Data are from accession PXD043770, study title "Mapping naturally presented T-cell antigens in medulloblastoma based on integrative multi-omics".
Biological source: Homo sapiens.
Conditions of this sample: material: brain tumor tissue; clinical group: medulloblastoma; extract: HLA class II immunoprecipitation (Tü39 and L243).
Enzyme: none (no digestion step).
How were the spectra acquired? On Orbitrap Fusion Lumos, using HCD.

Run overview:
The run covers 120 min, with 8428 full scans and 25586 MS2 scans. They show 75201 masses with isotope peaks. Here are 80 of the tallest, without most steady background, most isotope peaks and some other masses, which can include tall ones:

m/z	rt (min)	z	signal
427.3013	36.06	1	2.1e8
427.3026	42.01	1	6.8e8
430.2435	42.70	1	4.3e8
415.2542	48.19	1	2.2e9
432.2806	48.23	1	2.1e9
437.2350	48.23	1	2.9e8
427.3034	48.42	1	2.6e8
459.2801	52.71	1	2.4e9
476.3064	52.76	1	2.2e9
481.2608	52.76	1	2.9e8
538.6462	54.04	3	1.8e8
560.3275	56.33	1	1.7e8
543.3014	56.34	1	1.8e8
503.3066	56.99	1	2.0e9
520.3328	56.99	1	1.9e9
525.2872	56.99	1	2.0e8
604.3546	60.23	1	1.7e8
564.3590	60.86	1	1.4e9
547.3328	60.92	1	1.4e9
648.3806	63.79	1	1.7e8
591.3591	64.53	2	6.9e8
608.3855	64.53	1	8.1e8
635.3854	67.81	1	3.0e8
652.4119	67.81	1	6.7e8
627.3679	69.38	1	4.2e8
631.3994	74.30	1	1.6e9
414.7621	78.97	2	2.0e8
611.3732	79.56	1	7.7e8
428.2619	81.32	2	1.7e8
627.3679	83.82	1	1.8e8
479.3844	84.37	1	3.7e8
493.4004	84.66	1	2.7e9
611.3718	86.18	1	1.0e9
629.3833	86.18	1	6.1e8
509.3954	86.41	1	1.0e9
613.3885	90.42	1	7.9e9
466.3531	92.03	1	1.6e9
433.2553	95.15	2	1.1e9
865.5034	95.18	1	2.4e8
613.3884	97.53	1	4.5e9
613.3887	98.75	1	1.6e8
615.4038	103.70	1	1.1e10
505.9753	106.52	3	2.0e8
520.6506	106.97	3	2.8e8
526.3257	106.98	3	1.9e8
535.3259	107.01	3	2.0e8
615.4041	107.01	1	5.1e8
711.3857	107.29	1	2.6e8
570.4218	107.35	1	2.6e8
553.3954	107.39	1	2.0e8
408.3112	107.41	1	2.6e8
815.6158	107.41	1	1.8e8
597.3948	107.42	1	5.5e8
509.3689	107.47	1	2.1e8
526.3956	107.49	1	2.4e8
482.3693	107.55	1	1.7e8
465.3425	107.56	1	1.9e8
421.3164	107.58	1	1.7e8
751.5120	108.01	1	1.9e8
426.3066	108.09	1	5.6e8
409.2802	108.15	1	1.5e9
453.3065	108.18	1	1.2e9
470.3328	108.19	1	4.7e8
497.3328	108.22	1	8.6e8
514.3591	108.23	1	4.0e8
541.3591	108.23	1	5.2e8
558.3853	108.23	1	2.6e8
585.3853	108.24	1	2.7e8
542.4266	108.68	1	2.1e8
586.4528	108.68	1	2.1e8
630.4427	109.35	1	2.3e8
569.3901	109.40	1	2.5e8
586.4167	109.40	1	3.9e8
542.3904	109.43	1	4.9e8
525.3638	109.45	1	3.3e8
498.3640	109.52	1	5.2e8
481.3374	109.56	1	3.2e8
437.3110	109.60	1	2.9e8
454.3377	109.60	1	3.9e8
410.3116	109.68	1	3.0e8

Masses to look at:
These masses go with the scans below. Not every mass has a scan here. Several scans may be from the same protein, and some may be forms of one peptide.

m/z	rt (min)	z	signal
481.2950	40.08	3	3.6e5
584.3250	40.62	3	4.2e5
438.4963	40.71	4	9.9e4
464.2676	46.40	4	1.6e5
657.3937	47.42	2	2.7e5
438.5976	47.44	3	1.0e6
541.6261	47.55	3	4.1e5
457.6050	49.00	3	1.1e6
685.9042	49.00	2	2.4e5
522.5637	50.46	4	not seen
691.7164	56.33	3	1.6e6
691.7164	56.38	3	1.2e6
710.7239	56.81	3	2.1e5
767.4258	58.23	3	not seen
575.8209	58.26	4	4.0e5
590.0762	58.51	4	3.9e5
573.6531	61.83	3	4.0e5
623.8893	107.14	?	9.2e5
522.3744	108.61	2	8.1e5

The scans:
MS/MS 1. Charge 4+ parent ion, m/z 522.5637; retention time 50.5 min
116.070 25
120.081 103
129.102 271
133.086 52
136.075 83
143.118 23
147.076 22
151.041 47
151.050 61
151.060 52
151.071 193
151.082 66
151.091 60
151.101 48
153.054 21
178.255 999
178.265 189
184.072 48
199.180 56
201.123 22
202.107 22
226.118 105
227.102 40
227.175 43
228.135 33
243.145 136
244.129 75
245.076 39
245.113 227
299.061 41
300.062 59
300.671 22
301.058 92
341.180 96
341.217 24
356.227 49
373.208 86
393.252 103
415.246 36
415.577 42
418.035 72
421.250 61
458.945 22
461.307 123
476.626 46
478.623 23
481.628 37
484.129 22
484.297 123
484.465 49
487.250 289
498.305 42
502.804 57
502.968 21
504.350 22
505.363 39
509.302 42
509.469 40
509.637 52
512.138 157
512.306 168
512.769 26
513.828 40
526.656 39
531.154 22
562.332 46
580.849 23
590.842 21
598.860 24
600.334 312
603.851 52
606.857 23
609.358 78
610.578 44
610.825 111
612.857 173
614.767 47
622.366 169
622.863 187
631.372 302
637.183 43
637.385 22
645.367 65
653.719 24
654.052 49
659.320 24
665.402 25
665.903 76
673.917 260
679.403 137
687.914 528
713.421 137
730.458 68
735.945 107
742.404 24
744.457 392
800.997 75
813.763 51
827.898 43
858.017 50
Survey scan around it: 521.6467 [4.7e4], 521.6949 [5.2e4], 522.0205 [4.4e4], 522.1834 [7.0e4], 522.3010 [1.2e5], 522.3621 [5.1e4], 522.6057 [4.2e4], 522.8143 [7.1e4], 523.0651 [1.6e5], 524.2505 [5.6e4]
Suggested sequence: KQRTYLRTITILINKPE
Confidence: confident, 99%
Peak assignments: b11²⁺ = 687.914, b12²⁺ = 744.457, y5 = 600.334, b10²⁺ = 631.372, y4 = 487.250, y2 = 245.113, b10-NH3²⁺ = 622.863, b10-H2O²⁺ = 622.366, y9-NH3²⁺ = 512.306, b11-NH3²⁺ = 679.403, y6 = 713.421, b12-NH3²⁺ = 735.945, b2-H2O²⁺ = 120.081, y3 = 373.208, imm. Y = 136.075, y4²⁺ = 244.129, b13²⁺ = 800.997, b10³⁺ = 421.250, b14²⁺ = 858.017, int(INK) = 356.227, y16³⁺ 13C = 654.052, y2-H2O = 227.102, int(LIN) = 341.217, y16³⁺ = 653.719, b9²⁺ = 580.849, y5²⁺ = 300.671, b11³⁺ = 458.945

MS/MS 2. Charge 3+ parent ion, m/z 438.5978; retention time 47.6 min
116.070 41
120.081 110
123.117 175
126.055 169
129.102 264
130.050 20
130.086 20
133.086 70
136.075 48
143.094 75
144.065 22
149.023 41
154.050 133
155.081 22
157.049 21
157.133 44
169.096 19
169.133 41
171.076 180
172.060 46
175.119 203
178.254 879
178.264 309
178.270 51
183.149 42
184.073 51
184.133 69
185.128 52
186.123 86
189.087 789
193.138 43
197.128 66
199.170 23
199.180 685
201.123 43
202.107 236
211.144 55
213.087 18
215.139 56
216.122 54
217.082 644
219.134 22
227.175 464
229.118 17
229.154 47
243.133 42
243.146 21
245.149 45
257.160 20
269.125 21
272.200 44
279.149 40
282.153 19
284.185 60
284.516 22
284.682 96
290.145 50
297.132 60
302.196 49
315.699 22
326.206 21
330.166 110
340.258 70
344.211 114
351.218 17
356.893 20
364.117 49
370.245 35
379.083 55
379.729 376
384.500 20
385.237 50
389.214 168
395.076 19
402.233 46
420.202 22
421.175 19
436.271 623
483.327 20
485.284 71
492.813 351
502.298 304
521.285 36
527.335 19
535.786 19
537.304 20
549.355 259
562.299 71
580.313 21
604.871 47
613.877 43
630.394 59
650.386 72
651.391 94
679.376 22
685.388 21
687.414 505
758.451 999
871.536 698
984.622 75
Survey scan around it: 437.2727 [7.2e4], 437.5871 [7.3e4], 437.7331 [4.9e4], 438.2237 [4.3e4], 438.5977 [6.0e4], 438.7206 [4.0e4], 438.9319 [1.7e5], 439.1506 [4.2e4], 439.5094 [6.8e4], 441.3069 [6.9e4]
Suggested sequence: SEIIIAGKLVDR
Confidence: confident, 99%
Peak assignments: y7 = 758.451, a2 = 189.087, y8 = 871.536, int(II-CO) = 199.180, b2 = 217.082, y8²⁺ = 436.271, y6 = 687.414, int(II) = 227.175, y7²⁺ = 379.729, y9²⁺ = 492.813, y4 = 502.298, y10²⁺ = 549.355, y1 = 175.119, y3 = 389.214, y6²⁺ = 344.211, b3 = 330.166, int(GK) = 186.123, y9 = 984.622, int(III) = 340.258, y5 = 630.394, int(EI-CO) = 215.139, int(IA) = 185.128, y2 = 290.145, y11-H2O²⁺ = 604.871, int(IA-CO) = 157.133, y11²⁺ = 613.877, int(EI) = 243.133, int(IAGK) = 370.245, y5²⁺ = 315.699, int(AGK) = 257.160

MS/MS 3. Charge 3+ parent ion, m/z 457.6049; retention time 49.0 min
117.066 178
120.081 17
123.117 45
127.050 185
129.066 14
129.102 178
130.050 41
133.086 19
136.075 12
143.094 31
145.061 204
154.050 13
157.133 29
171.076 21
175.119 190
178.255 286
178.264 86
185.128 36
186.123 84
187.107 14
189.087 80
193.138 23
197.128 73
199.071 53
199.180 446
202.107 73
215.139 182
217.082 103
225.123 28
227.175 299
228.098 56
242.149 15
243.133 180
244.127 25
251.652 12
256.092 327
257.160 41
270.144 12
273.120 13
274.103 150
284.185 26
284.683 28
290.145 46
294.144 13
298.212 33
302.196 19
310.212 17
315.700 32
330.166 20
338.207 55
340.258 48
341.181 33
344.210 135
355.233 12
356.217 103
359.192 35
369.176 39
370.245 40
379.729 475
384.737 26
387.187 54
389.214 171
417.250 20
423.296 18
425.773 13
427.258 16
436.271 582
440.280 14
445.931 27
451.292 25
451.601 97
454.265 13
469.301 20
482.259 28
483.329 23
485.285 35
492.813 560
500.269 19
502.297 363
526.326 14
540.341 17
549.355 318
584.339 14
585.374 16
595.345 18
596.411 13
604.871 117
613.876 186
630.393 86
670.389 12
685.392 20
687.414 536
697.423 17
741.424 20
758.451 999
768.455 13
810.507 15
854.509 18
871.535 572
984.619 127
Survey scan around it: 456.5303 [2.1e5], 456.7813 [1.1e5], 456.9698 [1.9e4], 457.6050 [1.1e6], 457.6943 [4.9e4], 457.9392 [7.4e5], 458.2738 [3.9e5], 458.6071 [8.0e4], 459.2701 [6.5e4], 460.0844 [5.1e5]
Relative to scan 2, the neutral mass is about 57.02 Da heavier. Shared peaks include scan 2's y7, y7²⁺, y8, y8²⁺, y9, y9²⁺, y10²⁺ and y11²⁺. Moved by the same mass: that scan's b2 to 274.103 (b3 here), b3 to 387.187 (b4 here).
Suggested sequence: GSEIIIAGKLVDR
Confidence: confident, 99%
Peak assignments: y7 = 758.451, y8²⁺ = 436.271, y8 = 871.535, y9²⁺ = 492.813, y6 = 687.414, y7²⁺ = 379.729, int(II-CO) = 199.180, y4 = 502.297, b3-H2O = 256.092, y10²⁺ = 549.355, int(II) = 227.175, b2 = 145.061, y1 = 175.119, y11²⁺ = 613.876, b2-H2O = 127.050, int(EI-CO) = 215.139, int(EI) = 243.133, a2 = 117.066, y3 = 389.214, b3 = 274.103, y6²⁺ = 344.210, y9 = 984.619, y11-H2O²⁺ = 604.871, int(SE) = 217.082, int(EII) = 356.217, p-H2O³⁺ = 451.601, y5 = 630.393, int(GK) = 186.123, int(SE-CO) = 189.087, int(EII-H2O) = 338.207, b4 = 387.187, int(SE-H2O) = 199.071, int(III) = 340.258, y2 = 290.145, int(AGK) = 257.160, int(IAGK) = 370.245, b4-H2O = 369.176, int(IA) = 185.128, a4 = 359.192, int(IIA) = 298.212, y5²⁺ = 315.700, int(IA-CO) = 157.133, int(EI-H2O) = 225.123, b5-H2O = 482.259, int(SEI) = 330.166, int(EIII) = 469.301, b5 = 500.269, b6-H2O = 595.345, y8-NH3 = 854.509, int(IAG) = 242.149, int(AG) = 129.066, y2-NH3 = 273.120, int(IIAG) = 355.233, y4²⁺ = 251.652, y6-NH3 = 670.389

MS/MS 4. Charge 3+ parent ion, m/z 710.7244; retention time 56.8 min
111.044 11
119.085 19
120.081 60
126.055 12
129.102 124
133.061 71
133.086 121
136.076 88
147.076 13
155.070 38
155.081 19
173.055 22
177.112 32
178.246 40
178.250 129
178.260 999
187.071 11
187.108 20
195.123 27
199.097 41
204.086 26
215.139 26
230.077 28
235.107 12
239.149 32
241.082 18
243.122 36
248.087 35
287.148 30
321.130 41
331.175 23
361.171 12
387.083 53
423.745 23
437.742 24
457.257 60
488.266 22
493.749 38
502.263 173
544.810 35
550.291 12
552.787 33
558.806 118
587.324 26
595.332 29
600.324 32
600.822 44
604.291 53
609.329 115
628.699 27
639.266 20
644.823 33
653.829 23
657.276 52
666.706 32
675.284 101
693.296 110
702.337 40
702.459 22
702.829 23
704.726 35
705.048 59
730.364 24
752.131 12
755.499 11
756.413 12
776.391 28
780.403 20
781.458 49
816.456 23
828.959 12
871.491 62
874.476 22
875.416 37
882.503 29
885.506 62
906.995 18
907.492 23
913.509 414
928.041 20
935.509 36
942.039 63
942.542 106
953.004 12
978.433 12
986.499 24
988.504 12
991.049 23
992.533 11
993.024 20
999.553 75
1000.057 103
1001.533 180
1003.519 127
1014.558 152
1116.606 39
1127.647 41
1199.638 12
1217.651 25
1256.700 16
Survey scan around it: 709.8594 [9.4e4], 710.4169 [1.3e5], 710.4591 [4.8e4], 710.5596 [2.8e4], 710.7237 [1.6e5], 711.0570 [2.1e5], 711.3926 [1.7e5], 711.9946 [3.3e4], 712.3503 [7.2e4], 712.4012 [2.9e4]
Suggested sequence: KPERSYLEITPSRVILDGG
Confidence: confident, 99%
Peak assignments: y9 = 913.509, y18²⁺ = 1001.533, b8²⁺ = 502.263, y10 = 1014.558, b8 = 1003.519, b9²⁺ = 558.806, b10²⁺ = 609.329, b16²⁺ 13C = 942.542, b17²⁺ 13C = 1000.057, imm. Y = 136.076, b17²⁺ = 999.553, y2 = 133.061, b16²⁺ = 942.039, b15²⁺ = 885.506, y9²⁺ = 457.257, p-NH3³⁺ = 705.048, b10-H2O²⁺ 13C = 600.822, y11 = 1127.647, b9 = 1116.606, b8-NH3²⁺ = 493.749, y3 = 248.087, p-H2O³⁺ = 704.726, b10-H2O²⁺ = 600.324, y3-H2O = 230.077, int(IT) = 215.139, b10 = 1217.651, b8-NH3 = 986.499, b7²⁺ = 437.742, y8 = 816.456, b17-NH3²⁺ = 991.049, b7 = 874.476, int(DG) = 173.055, y18-NH3²⁺ = 993.024, b10-H2O = 1199.638, b9-NH3²⁺ = 550.291, b14²⁺ = 828.959, y4 = 361.171, y17²⁺ = 953.004, y18-H2O²⁺ = 992.533

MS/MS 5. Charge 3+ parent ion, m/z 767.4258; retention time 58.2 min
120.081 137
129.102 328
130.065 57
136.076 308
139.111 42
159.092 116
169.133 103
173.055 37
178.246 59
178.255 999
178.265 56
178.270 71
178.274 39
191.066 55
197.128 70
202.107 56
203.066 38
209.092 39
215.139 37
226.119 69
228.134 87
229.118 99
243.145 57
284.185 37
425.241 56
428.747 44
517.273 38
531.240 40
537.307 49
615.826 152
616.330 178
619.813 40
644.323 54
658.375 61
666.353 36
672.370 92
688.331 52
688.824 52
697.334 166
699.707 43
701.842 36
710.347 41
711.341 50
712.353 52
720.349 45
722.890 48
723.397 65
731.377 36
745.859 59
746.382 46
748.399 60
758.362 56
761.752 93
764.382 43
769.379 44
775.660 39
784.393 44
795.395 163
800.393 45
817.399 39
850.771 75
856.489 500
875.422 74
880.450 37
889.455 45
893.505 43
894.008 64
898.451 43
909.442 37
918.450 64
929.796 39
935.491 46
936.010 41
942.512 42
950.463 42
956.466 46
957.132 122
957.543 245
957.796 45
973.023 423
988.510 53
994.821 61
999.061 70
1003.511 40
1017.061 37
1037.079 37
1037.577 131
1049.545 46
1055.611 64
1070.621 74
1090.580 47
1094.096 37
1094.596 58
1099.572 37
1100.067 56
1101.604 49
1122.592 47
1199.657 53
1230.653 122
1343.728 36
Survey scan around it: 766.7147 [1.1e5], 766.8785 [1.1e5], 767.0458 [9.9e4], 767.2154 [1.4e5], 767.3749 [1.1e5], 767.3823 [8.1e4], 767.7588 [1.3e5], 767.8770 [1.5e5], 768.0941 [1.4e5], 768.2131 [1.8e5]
Suggested sequence: INKPERSYLEITPSRVILDG
Confidence: confident, 99%
Peak assignments: y8 = 856.489, y17²⁺ = 973.023, imm. Y = 136.076, y9 = 957.543, b10²⁺ 13C = 616.330, b10²⁺ = 615.826, b10 = 1230.653, p-NH3³⁺ = 761.752, b11²⁺ = 672.370, b2 = 228.134, y10 = 1070.621, b17²⁺ = 999.061, b12²⁺ 13C = 723.397, b18²⁺ = 1055.611, y19²⁺ 13C = 1094.596, y2 = 191.066, b8 = 988.510, y11 = 1199.657, b9 = 1101.604, b12²⁺ = 722.890, int(PERSYL) = 746.382, y8²⁺ = 428.747, b16²⁺ = 942.512, y19²⁺ = 1094.096, y2-H2O = 173.055, y18²⁺ = 1037.079, b11 = 1343.728

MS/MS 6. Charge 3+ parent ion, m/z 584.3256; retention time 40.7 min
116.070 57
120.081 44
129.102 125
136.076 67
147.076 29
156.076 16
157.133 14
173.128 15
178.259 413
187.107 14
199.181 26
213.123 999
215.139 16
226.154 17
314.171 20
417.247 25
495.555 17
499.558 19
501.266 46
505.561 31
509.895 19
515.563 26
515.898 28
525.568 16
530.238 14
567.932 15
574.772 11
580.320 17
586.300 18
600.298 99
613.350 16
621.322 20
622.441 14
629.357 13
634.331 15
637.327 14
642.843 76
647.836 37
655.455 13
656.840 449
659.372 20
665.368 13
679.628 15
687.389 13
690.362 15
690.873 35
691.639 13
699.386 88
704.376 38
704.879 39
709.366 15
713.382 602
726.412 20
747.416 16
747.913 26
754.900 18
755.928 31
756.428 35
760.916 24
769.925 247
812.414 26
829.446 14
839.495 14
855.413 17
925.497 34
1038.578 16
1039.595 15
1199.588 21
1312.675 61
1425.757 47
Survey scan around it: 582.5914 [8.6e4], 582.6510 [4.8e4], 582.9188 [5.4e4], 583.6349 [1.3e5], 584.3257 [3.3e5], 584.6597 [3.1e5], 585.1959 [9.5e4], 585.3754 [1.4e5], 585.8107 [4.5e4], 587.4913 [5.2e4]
Suggested sequence: KKDEPKSGEEALIIPP
Confidence: confident, 99%
Peak assignments: y2 = 213.123, b13²⁺ = 713.382, b12²⁺ = 656.840, b14²⁺ = 769.925, b2²⁺ = 129.102, b11²⁺ = 600.298, b12 = 1312.675, y1 = 116.070, b13 = 1425.757, b4 = 501.266, b13-H2O²⁺ 13C = 704.879, b13-H2O²⁺ = 704.376, b12-H2O²⁺ = 647.836, b14-H2O²⁺ = 760.916, b11 = 1199.588, int(EAL) = 314.171, b6 = 726.412, int(PK) = 226.154

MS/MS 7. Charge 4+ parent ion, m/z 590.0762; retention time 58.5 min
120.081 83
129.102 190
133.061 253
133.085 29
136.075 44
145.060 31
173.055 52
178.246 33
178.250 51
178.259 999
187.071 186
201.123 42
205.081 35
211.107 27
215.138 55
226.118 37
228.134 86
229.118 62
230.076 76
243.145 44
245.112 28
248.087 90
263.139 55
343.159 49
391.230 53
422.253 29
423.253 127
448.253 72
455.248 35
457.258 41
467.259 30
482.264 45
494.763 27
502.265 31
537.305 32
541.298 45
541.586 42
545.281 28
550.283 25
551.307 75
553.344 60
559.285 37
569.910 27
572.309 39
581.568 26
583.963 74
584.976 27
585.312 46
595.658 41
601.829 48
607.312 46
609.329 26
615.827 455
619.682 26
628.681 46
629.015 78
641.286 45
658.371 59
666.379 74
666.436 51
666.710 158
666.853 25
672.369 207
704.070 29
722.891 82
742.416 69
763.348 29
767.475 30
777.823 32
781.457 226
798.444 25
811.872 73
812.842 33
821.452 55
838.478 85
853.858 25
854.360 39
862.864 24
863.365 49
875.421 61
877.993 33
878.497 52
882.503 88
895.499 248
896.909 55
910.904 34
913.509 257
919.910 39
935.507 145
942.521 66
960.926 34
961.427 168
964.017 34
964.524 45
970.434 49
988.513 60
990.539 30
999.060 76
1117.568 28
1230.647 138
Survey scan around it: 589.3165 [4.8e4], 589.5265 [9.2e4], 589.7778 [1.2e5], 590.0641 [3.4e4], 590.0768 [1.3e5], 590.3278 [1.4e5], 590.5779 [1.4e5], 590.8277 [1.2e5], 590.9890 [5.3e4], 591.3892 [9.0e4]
Compared with scan 5, the neutral mass is about 57.02 Da heavier. The peaks in common include that scan's b2, b8, b10, b10²⁺, b11²⁺, b12²⁺, b16²⁺ and b17²⁺. Moved by the same mass, divided by the ion's charge: scan 5's y2 to 248.087 (y3 here), y8 to 913.509 (y9 here), y8²⁺ to 457.258 (y9²⁺ here).
Suggested sequence: INKPERSYLEITPSRVILDGG
Confidence: confident, 99%
Peak assignments: b10²⁺ = 615.827, y9 = 913.509, y2 = 133.061, y9-H2O = 895.499, b11²⁺ = 672.369, b17³⁺ 13C = 666.710, b10 = 1230.647, y3 = 248.087, b2 = 228.134, b12²⁺ = 722.891, b16³⁺ 13C = 629.015, b17²⁺ = 999.060, y3-H2O = 230.076, b9²⁺ = 551.307, b17³⁺ = 666.379, y9-H2O²⁺ = 448.253, b19³⁺ = 742.416, b16²⁺ = 942.521, b8 = 988.513, int(PSRVI) = 553.344, y4-H2O = 343.159, b16³⁺ = 628.681, b10-NH3²⁺ = 607.312, b12³⁺ = 482.264, imm. Y = 136.075, y9²⁺ = 457.258, b15³⁺ = 595.658, b17-NH3²⁺ = 990.539, b18³⁺ = 704.070, b2-NH3 = 211.107, b8²⁺ = 494.763, y8-H2O = 798.444

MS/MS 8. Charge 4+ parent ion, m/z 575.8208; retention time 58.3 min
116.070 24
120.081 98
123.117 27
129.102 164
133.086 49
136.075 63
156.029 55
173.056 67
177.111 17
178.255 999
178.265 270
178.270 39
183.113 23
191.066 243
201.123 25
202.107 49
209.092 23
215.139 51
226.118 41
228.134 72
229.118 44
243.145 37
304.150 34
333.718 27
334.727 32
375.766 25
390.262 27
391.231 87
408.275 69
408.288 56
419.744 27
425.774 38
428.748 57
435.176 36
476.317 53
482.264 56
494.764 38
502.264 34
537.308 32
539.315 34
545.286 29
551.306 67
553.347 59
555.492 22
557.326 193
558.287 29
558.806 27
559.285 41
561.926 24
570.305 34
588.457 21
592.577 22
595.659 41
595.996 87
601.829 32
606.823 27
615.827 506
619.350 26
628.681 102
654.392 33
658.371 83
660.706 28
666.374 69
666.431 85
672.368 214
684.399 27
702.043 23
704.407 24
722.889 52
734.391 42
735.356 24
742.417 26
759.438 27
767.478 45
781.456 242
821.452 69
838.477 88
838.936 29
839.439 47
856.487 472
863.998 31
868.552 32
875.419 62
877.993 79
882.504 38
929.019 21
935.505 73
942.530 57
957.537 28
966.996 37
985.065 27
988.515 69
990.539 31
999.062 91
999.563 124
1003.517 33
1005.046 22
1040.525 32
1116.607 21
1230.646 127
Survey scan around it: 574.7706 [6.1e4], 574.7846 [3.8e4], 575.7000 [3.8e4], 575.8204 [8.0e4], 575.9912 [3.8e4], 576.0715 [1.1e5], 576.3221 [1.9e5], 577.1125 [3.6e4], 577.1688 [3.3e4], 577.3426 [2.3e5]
The same neutral mass as scan 5, at another charge and at about the same time. The peaks in common include that scan's b10²⁺, b11²⁺, b12²⁺, b17²⁺, y2, y8, y8²⁺ and y9.
Suggested sequence: INKPERSYLEITPSRVILDG
Confidence: confident, 99%
Peak assignments: b10²⁺ = 615.827, y8 = 856.487, y2 = 191.066, b11²⁺ = 672.368, b10 = 1230.646, b17²⁺ 13C = 999.563, b16³⁺ = 628.681, b17²⁺ = 999.062, y8-H2O = 838.477, int(PSRVIL) = 666.431, b2 = 228.134, b17³⁺ = 666.374, b8 = 988.515, y2-H2O = 173.056, b9²⁺ = 551.306, imm. Y = 136.075, int(PSRVI) = 553.347, y8²⁺ = 428.748, b12³⁺ = 482.264, b12²⁺ = 722.889, b15³⁺ = 595.659, b8²⁺ = 494.764, y3 = 304.150, y6-H2O = 654.392, y9 = 957.537, b10-H2O²⁺ = 606.823, y7 = 759.438, y8-H2O²⁺ = 419.744, b19³⁺ = 742.417

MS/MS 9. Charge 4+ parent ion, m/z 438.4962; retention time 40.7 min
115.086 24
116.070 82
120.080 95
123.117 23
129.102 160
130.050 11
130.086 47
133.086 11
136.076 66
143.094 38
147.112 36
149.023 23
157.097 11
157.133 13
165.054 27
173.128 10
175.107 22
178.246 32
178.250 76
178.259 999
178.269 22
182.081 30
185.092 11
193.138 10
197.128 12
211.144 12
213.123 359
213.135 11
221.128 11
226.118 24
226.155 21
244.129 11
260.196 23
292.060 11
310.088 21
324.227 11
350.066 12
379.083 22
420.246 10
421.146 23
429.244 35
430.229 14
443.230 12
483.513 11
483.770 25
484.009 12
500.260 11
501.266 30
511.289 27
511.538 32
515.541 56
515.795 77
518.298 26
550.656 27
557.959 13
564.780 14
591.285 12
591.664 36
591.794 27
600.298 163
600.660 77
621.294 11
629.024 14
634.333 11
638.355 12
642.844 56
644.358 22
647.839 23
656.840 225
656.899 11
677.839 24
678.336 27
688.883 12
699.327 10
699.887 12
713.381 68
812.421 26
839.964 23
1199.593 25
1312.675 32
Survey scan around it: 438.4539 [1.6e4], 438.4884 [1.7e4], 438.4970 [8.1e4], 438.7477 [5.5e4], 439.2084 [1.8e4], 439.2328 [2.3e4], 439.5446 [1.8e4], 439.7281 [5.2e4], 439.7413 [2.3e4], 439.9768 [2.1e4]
The same neutral mass as scan 6, at another charge and at about the same time. Recurring here: that scan's b4, b11, b11²⁺, b12, b12²⁺, b13²⁺, y1 and y2.
Suggested sequence: KKDEPKSGEEALIIPP
Confidence: confident, 99%
Peak assignments: y2 = 213.123, b12²⁺ = 656.840, b11²⁺ = 600.298, b2²⁺ = 129.102, y1 = 116.070, b13²⁺ = 713.381, b12 = 1312.675, b4 = 501.266, b11 = 1199.593, b12-H2O²⁺ = 647.839, b10²⁺ = 564.780, int(IIP) = 324.227, b9²⁺ = 500.260

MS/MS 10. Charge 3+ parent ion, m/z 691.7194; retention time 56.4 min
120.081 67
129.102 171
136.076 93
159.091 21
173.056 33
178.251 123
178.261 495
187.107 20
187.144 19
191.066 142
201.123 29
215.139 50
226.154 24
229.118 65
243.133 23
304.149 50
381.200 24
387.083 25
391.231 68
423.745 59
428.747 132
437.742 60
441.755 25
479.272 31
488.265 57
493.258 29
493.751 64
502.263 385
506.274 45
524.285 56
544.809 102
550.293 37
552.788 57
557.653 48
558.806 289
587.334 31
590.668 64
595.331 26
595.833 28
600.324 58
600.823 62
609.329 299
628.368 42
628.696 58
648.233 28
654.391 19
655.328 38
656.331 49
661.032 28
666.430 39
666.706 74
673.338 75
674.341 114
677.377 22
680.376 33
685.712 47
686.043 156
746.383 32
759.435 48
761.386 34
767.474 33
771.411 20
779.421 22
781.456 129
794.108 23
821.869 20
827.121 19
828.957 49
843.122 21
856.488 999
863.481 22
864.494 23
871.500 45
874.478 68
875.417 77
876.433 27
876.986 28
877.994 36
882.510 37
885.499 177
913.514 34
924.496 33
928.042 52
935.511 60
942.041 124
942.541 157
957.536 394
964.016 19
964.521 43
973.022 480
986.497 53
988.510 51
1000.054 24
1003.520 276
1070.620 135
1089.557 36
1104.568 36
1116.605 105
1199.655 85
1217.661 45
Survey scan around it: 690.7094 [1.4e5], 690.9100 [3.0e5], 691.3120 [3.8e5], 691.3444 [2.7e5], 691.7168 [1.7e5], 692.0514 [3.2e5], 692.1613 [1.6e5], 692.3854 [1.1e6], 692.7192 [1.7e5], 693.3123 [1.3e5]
Compared with scan 4, this peptide measures about 57.02 Da lighter. Recurring here: that scan's b8²⁺, b9, b9²⁺, b10, b10²⁺, b14²⁺, b15²⁺ and b16²⁺. Shifted by that mass, divided by the ion's charge: that scan's y3 to 191.066 (y2 here), y4 to 304.149 (y3 here), y8 to 759.435 (y7 here), y9 to 856.488 (y8 here), y9²⁺ to 428.747 (y8²⁺ here).
Suggested sequence: KPERSYLEITPSRVILDG
Confidence: confident, 99%
Peak assignments: y8 = 856.488, y17²⁺ = 973.022, y9 = 957.536, b8²⁺ = 502.263, b10²⁺ = 609.329, b9²⁺ = 558.806, b8 = 1003.520, b15²⁺ = 885.499, b16²⁺ 13C = 942.541, p-NH3³⁺ = 686.043, y2 = 191.066, y10 = 1070.620, y8²⁺ = 428.747, b16²⁺ = 942.041, b9 = 1116.605, imm. Y = 136.076, y11 = 1199.655, b7 = 874.478, int(LD) = 229.118, b8-NH3²⁺ = 493.751, b7²⁺ = 437.742, b8-NH3 = 986.497, int(IT) = 215.139, y3 = 304.149, b14²⁺ = 828.957, y7 = 759.435, p-H2O³⁺ = 685.712, b10 = 1217.661, y17-H2O²⁺ 13C = 964.521, int(PSRVIL) = 666.430, b9-NH3²⁺ = 550.293, b6 = 761.386, y2-H2O = 173.056, y16²⁺ = 924.496, int(PERSYL) = 746.383, y9²⁺ = 479.272, int(LD-CO) = 201.123, b8-H2O²⁺ = 493.258, b15-NH3²⁺ = 876.986, b2 = 226.154, b6²⁺ = 381.200, int(LE) = 243.133, b13²⁺ = 779.421, y6-H2O = 654.391, int(IT-CO) = 187.144, y17-H2O²⁺ = 964.016

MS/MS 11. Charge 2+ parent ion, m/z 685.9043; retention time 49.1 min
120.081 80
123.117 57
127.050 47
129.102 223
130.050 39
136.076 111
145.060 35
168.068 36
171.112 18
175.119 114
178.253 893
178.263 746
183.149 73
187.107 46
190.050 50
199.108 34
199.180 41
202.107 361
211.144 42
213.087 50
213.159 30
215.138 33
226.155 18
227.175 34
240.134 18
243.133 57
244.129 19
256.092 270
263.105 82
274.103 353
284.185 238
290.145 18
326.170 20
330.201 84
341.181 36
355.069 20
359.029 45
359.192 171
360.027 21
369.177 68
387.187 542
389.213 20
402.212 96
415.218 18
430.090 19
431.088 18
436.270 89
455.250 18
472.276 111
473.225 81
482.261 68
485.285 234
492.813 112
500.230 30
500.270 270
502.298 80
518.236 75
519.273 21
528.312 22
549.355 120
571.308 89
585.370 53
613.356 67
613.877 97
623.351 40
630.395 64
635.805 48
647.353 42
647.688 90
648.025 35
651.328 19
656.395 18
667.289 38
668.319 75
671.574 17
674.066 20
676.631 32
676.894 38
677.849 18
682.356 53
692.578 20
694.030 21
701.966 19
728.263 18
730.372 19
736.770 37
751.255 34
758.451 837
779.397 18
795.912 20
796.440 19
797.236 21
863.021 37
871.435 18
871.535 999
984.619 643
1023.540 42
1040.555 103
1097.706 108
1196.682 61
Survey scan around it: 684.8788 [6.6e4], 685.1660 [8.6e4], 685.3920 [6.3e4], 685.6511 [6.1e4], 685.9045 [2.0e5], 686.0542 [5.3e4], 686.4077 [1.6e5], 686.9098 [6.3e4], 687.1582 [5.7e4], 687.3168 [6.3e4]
The same neutral mass as scan 3, in a different charge state and at about the same time. The peaks in common include that scan's y5, y7, y8, y8²⁺, y9, y9²⁺, y10²⁺ and y11²⁺.
Suggested sequence: GSEIIIAGKLVDR
Confidence: confident, 99%
Peak assignments: y8 = 871.535, y7 = 758.451, y9 = 984.619, b4 = 387.187, b3 = 274.103, b5 = 500.270, b3-H2O = 256.092, a4 = 359.192, y10²⁺ = 549.355, y1 = 175.119, y9²⁺ = 492.813, a5 = 472.276, y10 = 1097.706, y11²⁺ = 613.877, y8²⁺ = 436.270, y4 = 502.298, b5-H2O = 482.261, b4-H2O = 369.177, b6 = 613.356, y5 = 630.395, b12 = 1196.682, int(EI) = 243.133, b2-H2O = 127.050, int(II-CO) = 199.180, p-H2O²⁺ = 676.894, b2 = 145.060, int(II) = 227.175, int(EI-CO) = 215.138, int(LV) = 213.159, y3 = 389.213, y2 = 290.145

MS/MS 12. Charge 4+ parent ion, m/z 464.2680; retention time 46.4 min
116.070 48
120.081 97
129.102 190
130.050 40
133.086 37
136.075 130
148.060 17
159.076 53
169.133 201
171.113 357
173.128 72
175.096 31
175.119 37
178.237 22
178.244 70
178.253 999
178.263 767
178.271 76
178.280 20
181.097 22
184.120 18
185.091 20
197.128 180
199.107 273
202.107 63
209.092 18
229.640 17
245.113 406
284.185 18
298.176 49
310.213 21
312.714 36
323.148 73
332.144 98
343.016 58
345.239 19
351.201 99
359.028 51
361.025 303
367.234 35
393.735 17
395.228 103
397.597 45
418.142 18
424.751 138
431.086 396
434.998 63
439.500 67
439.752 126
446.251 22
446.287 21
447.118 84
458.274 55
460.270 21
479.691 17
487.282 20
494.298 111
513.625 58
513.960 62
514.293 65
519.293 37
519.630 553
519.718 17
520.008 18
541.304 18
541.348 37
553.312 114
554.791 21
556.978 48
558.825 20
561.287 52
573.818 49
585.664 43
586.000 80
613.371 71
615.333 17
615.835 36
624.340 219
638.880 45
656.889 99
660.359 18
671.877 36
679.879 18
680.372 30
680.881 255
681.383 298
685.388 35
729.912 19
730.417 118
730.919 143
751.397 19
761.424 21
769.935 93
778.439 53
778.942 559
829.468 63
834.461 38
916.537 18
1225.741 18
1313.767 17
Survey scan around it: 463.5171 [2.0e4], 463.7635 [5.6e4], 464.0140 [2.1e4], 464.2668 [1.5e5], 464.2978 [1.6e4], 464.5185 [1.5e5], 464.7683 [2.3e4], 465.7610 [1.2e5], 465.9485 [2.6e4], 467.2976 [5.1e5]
Suggested sequence: PVTPVGAQKTALRISQST
Confidence: probable, 90%
Peak assignments: y15²⁺ = 778.942, y15³⁺ = 519.630, y13²⁺ 13C = 681.383, y13²⁺ = 680.881, a2 = 169.133, b2 = 197.128, y14²⁺ 13C = 730.919, y14²⁺ = 730.417, y16³⁺ = 553.312, b5 = 494.298, b4 = 395.228, y15-H2O²⁺ = 769.935, y16²⁺ = 829.468, b3 = 298.176, y13-H2O²⁺ = 671.877, a4 = 367.234, y14³⁺ = 487.282

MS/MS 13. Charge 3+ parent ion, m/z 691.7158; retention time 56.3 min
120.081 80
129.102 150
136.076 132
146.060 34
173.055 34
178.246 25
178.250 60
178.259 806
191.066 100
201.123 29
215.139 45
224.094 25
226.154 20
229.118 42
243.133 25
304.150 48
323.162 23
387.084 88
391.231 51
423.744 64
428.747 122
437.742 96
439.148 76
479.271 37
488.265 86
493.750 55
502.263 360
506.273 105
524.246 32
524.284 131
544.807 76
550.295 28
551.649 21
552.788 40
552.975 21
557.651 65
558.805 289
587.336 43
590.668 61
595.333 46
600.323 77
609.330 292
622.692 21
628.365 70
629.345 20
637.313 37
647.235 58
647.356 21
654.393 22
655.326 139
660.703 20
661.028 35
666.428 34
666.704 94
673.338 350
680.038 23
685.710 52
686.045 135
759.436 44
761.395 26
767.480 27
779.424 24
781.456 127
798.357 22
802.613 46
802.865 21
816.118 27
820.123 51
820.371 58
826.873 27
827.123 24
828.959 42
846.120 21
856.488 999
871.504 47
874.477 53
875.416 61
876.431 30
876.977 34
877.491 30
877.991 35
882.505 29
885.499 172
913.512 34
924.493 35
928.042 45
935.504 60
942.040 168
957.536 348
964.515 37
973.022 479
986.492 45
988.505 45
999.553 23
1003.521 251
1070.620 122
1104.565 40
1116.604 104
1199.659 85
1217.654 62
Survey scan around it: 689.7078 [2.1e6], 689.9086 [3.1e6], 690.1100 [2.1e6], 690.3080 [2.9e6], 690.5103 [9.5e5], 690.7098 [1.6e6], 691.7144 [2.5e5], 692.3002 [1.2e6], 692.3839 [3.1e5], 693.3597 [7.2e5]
The same precursor as scan 10 and at about the same time. Shared peaks include that scan's y8, y8²⁺, y9, y9²⁺, y10, y11, y16²⁺ and y17²⁺.
Suggested sequence: KPERSYLEITPSRVILDG
Confidence: confident, 99%
Peak assignments: y8 = 856.488, y17²⁺ = 973.022, b8²⁺ = 502.263, y9 = 957.536, b10²⁺ = 609.330, b9²⁺ = 558.805, b8 = 1003.521, b15²⁺ = 885.499, b16²⁺ = 942.040, p-NH3³⁺ = 686.045, imm. Y = 136.076, y10 = 1070.620, y8²⁺ = 428.747, b9 = 1116.604, y2 = 191.066, b7²⁺ = 437.742, y11 = 1199.659, b10 = 1217.654, b8-NH3²⁺ = 493.750, b7 = 874.477, p-H2O³⁺ = 685.710, y3 = 304.150, int(IT) = 215.139, b8-NH3 = 986.492, y7 = 759.436, int(LD) = 229.118, b14²⁺ = 828.959, y17-NH3²⁺ = 964.515, y9²⁺ = 479.271, y16²⁺ = 924.493, int(PSRVIL) = 666.428, b15-NH3²⁺ = 876.977, y2-H2O = 173.055, int(LD-CO) = 201.123, b9-NH3²⁺ = 550.295, b6 = 761.395, int(LE) = 243.133, b13²⁺ = 779.424, b17²⁺ = 999.553, y6-H2O = 654.393, b2 = 226.154

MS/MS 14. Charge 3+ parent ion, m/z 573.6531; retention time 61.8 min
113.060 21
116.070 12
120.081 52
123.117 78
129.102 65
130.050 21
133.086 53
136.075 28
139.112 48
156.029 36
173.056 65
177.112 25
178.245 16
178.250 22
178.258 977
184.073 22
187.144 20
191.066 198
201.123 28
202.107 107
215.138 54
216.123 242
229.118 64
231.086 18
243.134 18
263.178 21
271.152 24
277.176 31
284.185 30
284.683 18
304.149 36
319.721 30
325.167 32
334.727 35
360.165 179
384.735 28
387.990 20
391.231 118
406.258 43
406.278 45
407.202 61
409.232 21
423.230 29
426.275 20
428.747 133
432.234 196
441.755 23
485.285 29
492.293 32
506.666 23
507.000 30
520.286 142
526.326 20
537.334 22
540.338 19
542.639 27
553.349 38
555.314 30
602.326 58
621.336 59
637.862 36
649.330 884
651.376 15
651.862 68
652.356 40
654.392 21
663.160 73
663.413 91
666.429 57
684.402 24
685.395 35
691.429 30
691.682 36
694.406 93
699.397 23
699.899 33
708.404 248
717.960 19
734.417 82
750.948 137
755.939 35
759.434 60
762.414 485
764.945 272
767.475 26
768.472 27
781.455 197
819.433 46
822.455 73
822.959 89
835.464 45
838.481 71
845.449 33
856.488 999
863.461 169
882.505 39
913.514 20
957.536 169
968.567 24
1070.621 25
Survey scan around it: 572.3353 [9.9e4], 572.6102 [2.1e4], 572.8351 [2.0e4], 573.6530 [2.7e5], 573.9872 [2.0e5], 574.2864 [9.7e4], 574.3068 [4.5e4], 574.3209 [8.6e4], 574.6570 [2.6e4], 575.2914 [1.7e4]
Compared with scan 13, the neutral mass is about 354.19 Da lighter. The peaks in common include scan 13's y2, y3, y7, y8, y8²⁺, y9 and y10. Moved by the same mass, divided by the ion's charge: that scan's b6 to 407.202 (b3 here), b7 to 520.286 (b4 here), b8 to 649.330 (b5 here), b8²⁺ to 325.167 (b5²⁺ here), b9 to 762.414 (b6 here).
Suggested sequence: RSYLEITPSRVILDG
Confidence: confident, 99%
Peak assignments: y8 = 856.488, b5 = 649.330, b6 = 762.414, b13²⁺ = 764.945, b12²⁺ = 708.404, y2 = 191.066, b7²⁺ = 432.234, y9 = 957.536, b7 = 863.461, b4 = 520.286, y8²⁺ = 428.747, b14²⁺ 13C = 822.959, a6 = 734.417, b14²⁺ = 822.455, y8-H2O = 838.481, b11²⁺ = 651.862, y2-H2O = 173.056, int(LD) = 229.118, b3 = 407.202, y7 = 759.434, a5 = 621.336, b10²⁺ = 602.326, int(PSRVIL) = 666.429, int(IT) = 215.138, a7 = 835.464, int(PSRVI) = 553.349, y3 = 304.149, b13-H2O²⁺ = 755.939, b12-H2O²⁺ 13C = 699.899, b7-H2O = 845.449, a4 = 492.293, b5²⁺ = 325.167, b7-H2O²⁺ = 423.230, int(LD-CO) = 201.123, imm. Y = 136.075, y10 = 1070.621, b12-H2O²⁺ = 699.397, y6-H2O = 654.392, int(IT-CO) = 187.144, int(LE) = 243.134

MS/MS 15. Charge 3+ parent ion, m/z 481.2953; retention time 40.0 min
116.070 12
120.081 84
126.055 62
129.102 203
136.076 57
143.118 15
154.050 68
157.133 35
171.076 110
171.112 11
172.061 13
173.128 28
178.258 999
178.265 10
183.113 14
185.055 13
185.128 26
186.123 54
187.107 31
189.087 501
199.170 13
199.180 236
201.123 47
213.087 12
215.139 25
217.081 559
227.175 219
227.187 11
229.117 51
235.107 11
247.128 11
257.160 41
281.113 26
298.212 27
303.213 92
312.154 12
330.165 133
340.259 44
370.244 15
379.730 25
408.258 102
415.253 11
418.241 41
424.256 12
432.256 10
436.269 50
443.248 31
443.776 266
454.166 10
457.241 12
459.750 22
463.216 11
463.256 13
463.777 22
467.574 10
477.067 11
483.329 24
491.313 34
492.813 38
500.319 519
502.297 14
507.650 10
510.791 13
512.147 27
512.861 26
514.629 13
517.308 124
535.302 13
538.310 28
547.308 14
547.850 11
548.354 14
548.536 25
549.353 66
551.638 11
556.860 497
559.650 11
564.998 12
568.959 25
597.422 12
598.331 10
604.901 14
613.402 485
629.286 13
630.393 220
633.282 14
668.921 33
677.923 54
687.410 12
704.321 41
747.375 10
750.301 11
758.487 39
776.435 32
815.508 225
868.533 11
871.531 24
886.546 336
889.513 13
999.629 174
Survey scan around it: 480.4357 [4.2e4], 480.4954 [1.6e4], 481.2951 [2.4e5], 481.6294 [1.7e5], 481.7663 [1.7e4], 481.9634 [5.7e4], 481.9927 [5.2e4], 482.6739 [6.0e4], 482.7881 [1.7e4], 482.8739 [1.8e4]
Against scan 2, this peptide measures about 128.09 Da heavier. Shared peaks include that scan's b2 and b3. Shifted by that mass: that scan's y1 to 303.213 (y2 here), y2 to 418.241 (y3 here), y3 to 517.308 (y4 here), y4 to 630.393 (y5 here), y5 to 758.487 (y6 here).
Suggested sequence: SEIIIAGKLVDRK
Confidence: confident, 99%
Peak assignments: b2 = 217.081, y9²⁺ = 500.319, a2 = 189.087, y10²⁺ = 556.860, y11²⁺ = 613.402, y8 = 886.546, y8²⁺ = 443.776, int(II-CO) = 199.180, y7 = 815.508, y5 = 630.393, int(II) = 227.175, y1-H2O = 129.102, y9 = 999.629, b3 = 330.165, y4 = 517.308, y7²⁺ = 408.258, y2 = 303.213, y12²⁺ = 677.923, int(GK) = 186.123, int(III) = 340.259, int(AGK) = 257.160, y3 = 418.241, y6 = 758.487, int(IA-CO) = 157.133, y9-H2O²⁺ = 491.313, y12-H2O²⁺ = 668.921, b4 = 443.248, int(IIA) = 298.212, int(IA) = 185.128, int(IAGK) = 370.244, y10-H2O²⁺ 13C = 548.354, b3-H2O = 312.154, a4 = 415.253, y10-H2O²⁺ = 547.850, y8-H2O = 868.533

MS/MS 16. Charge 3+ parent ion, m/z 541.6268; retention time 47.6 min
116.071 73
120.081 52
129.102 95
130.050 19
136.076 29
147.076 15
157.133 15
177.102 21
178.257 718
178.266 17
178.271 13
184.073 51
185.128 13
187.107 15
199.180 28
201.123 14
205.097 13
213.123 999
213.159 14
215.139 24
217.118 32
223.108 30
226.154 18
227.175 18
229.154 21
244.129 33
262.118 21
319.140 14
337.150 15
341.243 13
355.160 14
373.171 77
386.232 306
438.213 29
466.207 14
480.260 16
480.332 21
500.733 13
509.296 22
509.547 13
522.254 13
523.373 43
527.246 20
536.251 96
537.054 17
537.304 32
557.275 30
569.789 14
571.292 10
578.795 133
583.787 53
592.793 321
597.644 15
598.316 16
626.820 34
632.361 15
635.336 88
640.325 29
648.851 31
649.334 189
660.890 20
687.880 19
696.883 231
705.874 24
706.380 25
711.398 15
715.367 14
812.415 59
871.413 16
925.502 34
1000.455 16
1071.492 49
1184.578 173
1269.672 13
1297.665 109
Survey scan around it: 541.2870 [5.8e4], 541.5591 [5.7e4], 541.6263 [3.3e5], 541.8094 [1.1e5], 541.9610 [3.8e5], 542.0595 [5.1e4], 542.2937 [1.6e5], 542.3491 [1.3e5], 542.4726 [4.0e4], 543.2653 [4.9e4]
Relative to scan 6, this peptide measures about 128.10 Da lighter. Shared peaks include that scan's y1 and y2. Shifted by that mass, divided by the ion's charge: that scan's b4 to 373.171 (b3 here), b6 to 598.316 (b5 here), b11 to 1071.492 (b10 here), b11²⁺ to 536.251 (b10²⁺ here), b12 to 1184.578 (b11 here).
Suggested sequence: KDEPKSGEEALIIPP
Confidence: confident, 99%
Peak assignments: y2 = 213.123, b11²⁺ = 592.793, b12²⁺ = 649.334, b11 = 1184.578, b12 = 1297.665, b10²⁺ = 536.251, b3 = 373.171, y1 = 116.071, b11-H2O²⁺ = 583.787, b10 = 1071.492, b2 = 244.129, b12-H2O²⁺ = 640.325, int(LI-CO) = 199.180, b13²⁺ 13C = 706.380, b13²⁺ = 705.874, b10-H2O²⁺ = 527.246, int(LI) = 227.175, int(PK) = 226.154, b8 = 871.413, b9 = 1000.455, b5 = 598.316, int(AL-CO) = 157.133, b3-H2O = 355.160, int(AL) = 185.128, a12 = 1269.672, b9²⁺ = 500.733

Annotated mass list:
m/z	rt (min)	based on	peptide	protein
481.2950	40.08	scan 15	SEIIIAGKLVDRK	ITIH5
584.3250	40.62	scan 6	KKDEPKSGEEALIIPP	ITM2B
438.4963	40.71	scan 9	KKDEPKSGEEALIIPP	ITM2B
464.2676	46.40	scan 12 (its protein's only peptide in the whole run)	PVTPVGAQKTALRISQST	NCOA2 (rests on one peptide)
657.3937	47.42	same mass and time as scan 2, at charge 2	SEIIIAGKLVDR	ITIH5
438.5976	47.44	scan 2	SEIIIAGKLVDR	ITIH5
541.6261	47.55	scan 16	KDEPKSGEEALIIPP	ITM2B
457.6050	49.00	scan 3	GSEIIIAGKLVDR	ITIH5
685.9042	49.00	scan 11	GSEIIIAGKLVDR	ITIH5
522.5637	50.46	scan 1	KQRTYLRTITILINKPE	ITIH5
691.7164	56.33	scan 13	KPERSYLEITPSRVILDG	ITIH5
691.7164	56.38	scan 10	KPERSYLEITPSRVILDG	ITIH5
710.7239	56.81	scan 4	KPERSYLEITPSRVILDGG	ITIH5
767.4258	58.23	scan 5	INKPERSYLEITPSRVILDG	ITIH5
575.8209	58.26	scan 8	INKPERSYLEITPSRVILDG	ITIH5
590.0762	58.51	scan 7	INKPERSYLEITPSRVILDGG	ITIH5
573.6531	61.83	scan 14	RSYLEITPSRVILDG	ITIH5
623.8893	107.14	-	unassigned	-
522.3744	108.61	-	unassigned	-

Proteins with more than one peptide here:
- Scans 1, 2, 3, 4, 5, 7, 8, 10, 11, 13, 14 and 15: 9 peptides of Inter-alpha-trypsin inhibitor heavy chain H5 (ITIH5, Q86UX2). These scans cover residues 509-522 and 736-768 of its 942 residues.
- Scans 6, 9 and 16: 2 peptides of Integral membrane protein 2B (ITM2B, Q9Y287). These scans cover residues 16-31 of its 266 residues.